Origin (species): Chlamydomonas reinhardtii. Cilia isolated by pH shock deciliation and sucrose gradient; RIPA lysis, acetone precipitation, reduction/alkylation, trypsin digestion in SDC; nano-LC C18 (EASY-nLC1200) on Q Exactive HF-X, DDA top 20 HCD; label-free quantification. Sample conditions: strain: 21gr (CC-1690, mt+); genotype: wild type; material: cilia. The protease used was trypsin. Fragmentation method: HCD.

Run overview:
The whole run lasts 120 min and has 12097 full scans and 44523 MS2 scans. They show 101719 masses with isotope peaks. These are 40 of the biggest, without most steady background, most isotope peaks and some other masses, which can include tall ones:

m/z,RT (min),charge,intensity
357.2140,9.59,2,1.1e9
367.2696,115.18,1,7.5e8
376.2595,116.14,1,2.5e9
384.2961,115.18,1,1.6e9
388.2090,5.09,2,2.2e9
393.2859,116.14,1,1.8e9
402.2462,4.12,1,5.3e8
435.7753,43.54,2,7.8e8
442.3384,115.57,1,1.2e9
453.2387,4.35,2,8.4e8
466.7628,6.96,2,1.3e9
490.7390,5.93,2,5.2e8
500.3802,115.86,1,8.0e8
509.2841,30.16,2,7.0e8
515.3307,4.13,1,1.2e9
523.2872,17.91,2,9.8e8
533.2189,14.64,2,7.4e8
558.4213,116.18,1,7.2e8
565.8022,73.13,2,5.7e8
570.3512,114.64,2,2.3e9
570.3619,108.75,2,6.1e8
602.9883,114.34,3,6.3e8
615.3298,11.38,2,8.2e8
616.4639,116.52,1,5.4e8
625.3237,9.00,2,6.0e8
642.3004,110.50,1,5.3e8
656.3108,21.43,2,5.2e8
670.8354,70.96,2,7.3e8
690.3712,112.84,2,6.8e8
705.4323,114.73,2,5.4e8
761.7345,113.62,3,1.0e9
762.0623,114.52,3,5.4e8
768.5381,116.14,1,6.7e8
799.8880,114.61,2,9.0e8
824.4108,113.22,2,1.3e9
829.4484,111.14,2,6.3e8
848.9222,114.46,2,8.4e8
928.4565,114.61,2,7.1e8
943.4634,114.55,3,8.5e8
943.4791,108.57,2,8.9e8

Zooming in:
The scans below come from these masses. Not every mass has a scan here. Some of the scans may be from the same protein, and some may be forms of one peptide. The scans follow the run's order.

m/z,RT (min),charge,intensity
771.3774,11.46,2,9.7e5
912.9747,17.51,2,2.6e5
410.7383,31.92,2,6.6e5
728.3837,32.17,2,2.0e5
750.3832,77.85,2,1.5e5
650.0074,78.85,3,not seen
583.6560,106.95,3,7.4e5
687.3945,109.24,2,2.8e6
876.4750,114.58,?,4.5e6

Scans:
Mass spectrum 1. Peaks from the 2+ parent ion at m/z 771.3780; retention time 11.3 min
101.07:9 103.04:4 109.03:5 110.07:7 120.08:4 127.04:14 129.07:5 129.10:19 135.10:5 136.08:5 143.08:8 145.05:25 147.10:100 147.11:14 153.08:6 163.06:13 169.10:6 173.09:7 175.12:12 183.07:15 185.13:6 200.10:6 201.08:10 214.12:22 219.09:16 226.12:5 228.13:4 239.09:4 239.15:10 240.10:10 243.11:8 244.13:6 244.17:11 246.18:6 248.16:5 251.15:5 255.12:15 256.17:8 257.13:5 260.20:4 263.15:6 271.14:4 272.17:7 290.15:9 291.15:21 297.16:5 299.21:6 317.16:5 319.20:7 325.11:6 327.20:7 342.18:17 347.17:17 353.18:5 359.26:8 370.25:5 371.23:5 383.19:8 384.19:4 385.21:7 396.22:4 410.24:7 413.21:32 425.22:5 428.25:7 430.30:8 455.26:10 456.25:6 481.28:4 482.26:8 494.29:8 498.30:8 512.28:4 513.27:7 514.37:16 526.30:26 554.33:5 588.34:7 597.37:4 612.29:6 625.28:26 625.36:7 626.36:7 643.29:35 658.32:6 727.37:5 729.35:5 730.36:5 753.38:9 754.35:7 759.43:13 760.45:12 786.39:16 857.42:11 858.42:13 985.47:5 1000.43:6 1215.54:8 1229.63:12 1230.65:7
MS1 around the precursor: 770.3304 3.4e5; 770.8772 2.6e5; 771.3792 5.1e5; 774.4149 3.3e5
Possible identities:
1) AAALNDQAGAGSAGGGPR at M+1	0.80
2) AAALN[Deamidated]DQAGAGSAGGGPR	0.05
Assignments for the leading candidate: 101.07 -> imm Q, 143.08 -> b2, 175.12 -> y1, 214.12 -> b3, 272.17 -> y2, 299.21 -> a4, 327.20 -> b4, 658.32 -> y8, 729.35 -> y9, 730.36 -> y9 M+1, 786.39 -> y10, 857.42 -> y11, 858.42 -> y11 M+1, 985.47 -> y12

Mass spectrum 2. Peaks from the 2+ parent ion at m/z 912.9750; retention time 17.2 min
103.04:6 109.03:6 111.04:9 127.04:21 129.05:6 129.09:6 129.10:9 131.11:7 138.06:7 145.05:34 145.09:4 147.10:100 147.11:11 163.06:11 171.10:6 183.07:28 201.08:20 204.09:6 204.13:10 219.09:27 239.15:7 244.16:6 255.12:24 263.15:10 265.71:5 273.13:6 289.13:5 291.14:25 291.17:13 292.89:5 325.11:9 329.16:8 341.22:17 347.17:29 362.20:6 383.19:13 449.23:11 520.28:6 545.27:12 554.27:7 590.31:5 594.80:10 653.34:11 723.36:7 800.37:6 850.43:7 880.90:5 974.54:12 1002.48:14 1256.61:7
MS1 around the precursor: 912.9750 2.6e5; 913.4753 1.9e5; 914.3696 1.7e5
Possible identities:
1) LAERPHC[Carbamidomethyl]AATVVASASGK	0.90
Assignments: 129.10 -> y1-H2O, 147.11 -> y1, 204.13 -> y2, 291.17 -> y3, 362.20 -> y4, 449.23 -> y5, 520.28 -> y6, 545.27 -> b10-H2O^2, 554.27 -> b10^2, 594.80 -> b11-H2O^2, 653.34 -> b12^2, 723.36 -> b14-H2O^2

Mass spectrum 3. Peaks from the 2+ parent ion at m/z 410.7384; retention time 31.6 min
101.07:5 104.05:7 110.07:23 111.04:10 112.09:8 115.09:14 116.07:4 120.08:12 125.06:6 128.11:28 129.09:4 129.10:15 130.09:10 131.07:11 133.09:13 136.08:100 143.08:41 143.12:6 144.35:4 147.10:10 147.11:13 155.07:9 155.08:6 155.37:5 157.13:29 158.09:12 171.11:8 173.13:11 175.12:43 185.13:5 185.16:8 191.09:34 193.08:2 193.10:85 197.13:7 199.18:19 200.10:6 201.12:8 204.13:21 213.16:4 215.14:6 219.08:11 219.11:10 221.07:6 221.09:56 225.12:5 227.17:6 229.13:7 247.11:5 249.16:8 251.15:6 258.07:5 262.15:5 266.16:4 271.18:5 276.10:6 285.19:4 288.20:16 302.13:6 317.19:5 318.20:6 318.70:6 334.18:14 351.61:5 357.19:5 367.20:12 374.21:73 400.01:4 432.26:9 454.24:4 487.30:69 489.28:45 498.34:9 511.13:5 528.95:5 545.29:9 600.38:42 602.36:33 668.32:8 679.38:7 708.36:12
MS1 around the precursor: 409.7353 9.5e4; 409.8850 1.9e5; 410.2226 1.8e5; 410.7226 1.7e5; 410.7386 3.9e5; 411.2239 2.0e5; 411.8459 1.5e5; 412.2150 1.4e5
Possible identities:
1) GYLLGAAR	0.98
Assignments: 112.09 -> imm R-NH3, 115.09 -> int(AA-CO), 136.08 -> imm Y, 143.08 -> int(AA), 143.12 -> int(LG-CO), 158.09 -> y1-NH3, 171.11 -> int(LG), 175.12 -> y1, 193.10 -> a2, 199.18 -> int(LL-CO), 200.10 -> int(GAA), 221.09 -> b2, 227.17 -> int(LL), 229.13 -> y2-NH3, 317.19 -> y3, 334.18 -> b3, 357.19 -> y4-NH3, 374.21 -> y4, 487.30 -> y5, 600.38 -> y6

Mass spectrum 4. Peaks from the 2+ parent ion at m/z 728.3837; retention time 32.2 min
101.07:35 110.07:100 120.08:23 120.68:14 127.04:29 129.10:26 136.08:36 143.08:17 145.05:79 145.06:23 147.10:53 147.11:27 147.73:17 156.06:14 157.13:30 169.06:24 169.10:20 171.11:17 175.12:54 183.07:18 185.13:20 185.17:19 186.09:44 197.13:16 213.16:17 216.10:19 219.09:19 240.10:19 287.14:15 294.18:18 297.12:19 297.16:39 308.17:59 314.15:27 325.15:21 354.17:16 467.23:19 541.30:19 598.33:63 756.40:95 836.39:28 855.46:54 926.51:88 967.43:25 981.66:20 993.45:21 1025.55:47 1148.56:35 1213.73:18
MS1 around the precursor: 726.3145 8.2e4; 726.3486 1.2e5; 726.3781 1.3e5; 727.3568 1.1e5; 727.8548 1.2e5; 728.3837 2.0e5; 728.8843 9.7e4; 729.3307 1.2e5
Possible identities:
1) GSASQVAVSAPSPAAR	0.90
Assignments: 101.07 -> imm Q, 145.06 -> b2, 175.12 -> y1, 216.10 -> b3, 598.33 -> y6, 756.40 -> y8, 855.46 -> y9, 926.51 -> y10

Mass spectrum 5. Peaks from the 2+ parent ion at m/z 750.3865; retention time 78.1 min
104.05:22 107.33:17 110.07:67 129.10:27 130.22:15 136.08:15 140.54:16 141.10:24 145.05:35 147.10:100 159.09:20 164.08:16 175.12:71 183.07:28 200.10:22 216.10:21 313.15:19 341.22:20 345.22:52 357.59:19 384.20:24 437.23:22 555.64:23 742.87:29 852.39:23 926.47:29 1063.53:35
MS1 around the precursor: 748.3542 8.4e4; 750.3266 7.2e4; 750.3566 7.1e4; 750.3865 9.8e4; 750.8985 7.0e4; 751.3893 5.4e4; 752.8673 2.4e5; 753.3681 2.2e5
Possible identities: not identified

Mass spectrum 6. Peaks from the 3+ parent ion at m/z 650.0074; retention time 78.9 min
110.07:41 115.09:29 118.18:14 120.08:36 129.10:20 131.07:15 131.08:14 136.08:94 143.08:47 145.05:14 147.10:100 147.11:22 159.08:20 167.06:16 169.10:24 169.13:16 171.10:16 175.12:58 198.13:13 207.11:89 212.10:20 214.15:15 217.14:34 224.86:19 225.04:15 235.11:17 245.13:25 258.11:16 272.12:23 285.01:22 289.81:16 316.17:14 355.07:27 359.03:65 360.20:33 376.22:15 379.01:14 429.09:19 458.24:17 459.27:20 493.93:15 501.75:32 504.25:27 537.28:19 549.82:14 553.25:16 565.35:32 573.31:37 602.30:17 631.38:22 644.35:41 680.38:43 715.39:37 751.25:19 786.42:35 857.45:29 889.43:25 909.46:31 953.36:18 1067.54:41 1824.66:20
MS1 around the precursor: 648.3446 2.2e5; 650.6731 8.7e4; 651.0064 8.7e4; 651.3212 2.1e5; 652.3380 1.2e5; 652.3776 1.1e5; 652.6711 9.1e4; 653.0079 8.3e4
Possible identities:
1) SPSPTHLAAASAAAAANVGAGR	0.90
Assignments: 110.07 -> imm H, 175.12 -> y1, 272.12 -> b3, 360.20 -> y4, 458.24 -> b10-H2O^2, 459.27 -> y5, 501.75 -> b11-H2O^2, 537.28 -> b12-H2O^2, 573.31 -> y6, 644.35 -> y7, 715.39 -> y8, 786.42 -> y9, 857.45 -> y10

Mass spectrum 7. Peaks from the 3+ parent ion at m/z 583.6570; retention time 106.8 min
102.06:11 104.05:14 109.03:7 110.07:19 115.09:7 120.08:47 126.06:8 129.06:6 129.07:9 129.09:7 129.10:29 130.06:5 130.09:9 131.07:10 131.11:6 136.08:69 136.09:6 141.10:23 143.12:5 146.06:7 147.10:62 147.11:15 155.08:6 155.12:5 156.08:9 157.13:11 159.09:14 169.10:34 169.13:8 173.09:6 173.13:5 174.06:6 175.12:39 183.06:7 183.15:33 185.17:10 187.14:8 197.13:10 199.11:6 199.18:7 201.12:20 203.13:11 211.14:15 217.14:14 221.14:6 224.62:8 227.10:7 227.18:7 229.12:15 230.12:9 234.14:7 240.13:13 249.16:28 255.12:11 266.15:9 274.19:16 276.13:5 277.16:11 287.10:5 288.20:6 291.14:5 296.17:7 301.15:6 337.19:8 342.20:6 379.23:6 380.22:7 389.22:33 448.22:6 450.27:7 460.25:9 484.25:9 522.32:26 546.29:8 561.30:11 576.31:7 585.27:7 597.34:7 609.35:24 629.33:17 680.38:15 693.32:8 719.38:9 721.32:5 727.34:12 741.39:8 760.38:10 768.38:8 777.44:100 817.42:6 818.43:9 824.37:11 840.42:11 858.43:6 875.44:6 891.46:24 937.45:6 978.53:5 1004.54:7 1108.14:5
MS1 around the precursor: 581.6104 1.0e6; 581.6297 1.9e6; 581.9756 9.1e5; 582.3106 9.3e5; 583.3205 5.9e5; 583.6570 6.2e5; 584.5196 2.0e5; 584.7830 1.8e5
Possible identities:
1) LPPAAFSSSLPASPHLR at M+1	0.99
Assignments: 110.07 -> imm H, 120.08 -> imm F, 175.12 -> y1, 183.15 -> a2, 211.14 -> b2, 240.13 -> int(PAA), 266.15 -> int(PPA), 288.20 -> y2, 296.17 -> y5-H2O^2, 337.19 -> int(PPAA), 379.23 -> b4, 389.22 -> y7^2, 450.27 -> b5, 484.25 -> int(PPAAF), 522.32 -> y4, 576.31 -> y11^2, 597.34 -> b6, 609.35 -> y5, 680.38 -> y6, 777.44 -> y7, 840.42 -> b9-H2O, 858.43 -> b9

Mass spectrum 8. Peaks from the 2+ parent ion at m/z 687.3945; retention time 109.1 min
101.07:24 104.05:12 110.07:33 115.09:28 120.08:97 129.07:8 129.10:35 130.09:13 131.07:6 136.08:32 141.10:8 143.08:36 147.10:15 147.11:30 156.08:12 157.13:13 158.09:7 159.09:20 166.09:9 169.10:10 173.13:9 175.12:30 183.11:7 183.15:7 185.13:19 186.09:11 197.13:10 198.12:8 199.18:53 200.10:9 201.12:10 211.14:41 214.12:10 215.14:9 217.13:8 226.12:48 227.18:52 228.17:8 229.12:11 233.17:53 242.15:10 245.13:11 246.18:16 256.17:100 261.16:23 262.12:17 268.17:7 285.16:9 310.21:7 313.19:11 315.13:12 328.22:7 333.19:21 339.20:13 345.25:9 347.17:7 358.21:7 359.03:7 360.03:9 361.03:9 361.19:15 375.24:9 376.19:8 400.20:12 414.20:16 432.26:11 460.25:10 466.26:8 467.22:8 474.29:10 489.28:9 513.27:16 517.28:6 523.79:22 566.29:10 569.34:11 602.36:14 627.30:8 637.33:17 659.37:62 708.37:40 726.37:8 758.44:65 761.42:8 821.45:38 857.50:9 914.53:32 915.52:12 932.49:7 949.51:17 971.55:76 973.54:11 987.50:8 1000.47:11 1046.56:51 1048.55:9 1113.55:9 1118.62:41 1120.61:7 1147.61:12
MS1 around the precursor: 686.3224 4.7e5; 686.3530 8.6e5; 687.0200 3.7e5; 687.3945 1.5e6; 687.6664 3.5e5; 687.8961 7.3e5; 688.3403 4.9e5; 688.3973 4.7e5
Possible identities:
1) LLTPQLAAVYER	0.99
Assignments: 101.07 -> imm Q, 136.08 -> imm Y, 158.09 -> y1-NH3, 175.12 -> y1, 199.18 -> a2, 227.18 -> b2, 242.15 -> int(AAV), 256.17 -> int(LAA), 310.21 -> b3-H2O, 313.19 -> int(QLA), 328.22 -> b3, 339.20 -> int(PQL), 467.22 -> y3, 523.79 -> y9^2, 566.29 -> y4, 637.33 -> y5, 708.37 -> y6, 821.45 -> y7, 932.49 -> y8-NH3, 949.51 -> y8, 1046.56 -> y9, 1147.61 -> y10

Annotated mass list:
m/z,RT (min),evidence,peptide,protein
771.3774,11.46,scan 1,AAALNDQAGAGSAGGGPR at M+1 (uncertain),Uncharacterized protein (A0A2K3DVQ4)
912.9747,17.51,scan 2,LAERPHC[Carbamidomethyl]AATVVASASGK,Glutathione S-transferase (A0A2K3CWI8)
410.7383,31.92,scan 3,GYLLGAAR,monodehydroascorbate reductase (NADH) (A0A2K3CPN0)
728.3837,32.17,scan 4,GSASQVAVSAPSPAAR,Uncharacterized protein (A0A2K3DVQ4)
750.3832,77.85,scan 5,unknown,-
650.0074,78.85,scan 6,SPSPTHLAAASAAAAANVGAGR,Uncharacterized protein (A0A2K3DVQ4)
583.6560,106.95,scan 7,LPPAAFSSSLPASPHLR at M+1,Uncharacterized protein (A0A2K3DVQ4)
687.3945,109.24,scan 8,LLTPQLAAVYER,monodehydroascorbate reductase (NADH) (A0A2K3CPN0)
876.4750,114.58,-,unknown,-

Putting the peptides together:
- Scans 1, 4, 6 and 7: 4 peptides of Uncharacterized protein (CHLRE_03g151150v5, A0A2K3DVQ4). These scans cover residues 327-344, 418-433, 896-917 and 1328-1344 of its 1595 residues.
- Scans 3 and 8: 2 peptides of monodehydroascorbate reductase (NADH) (CHLRE_17g712100v5, A0A2K3CPN0). These scans cover residues 52-59 and 204-215 of its 445 residues.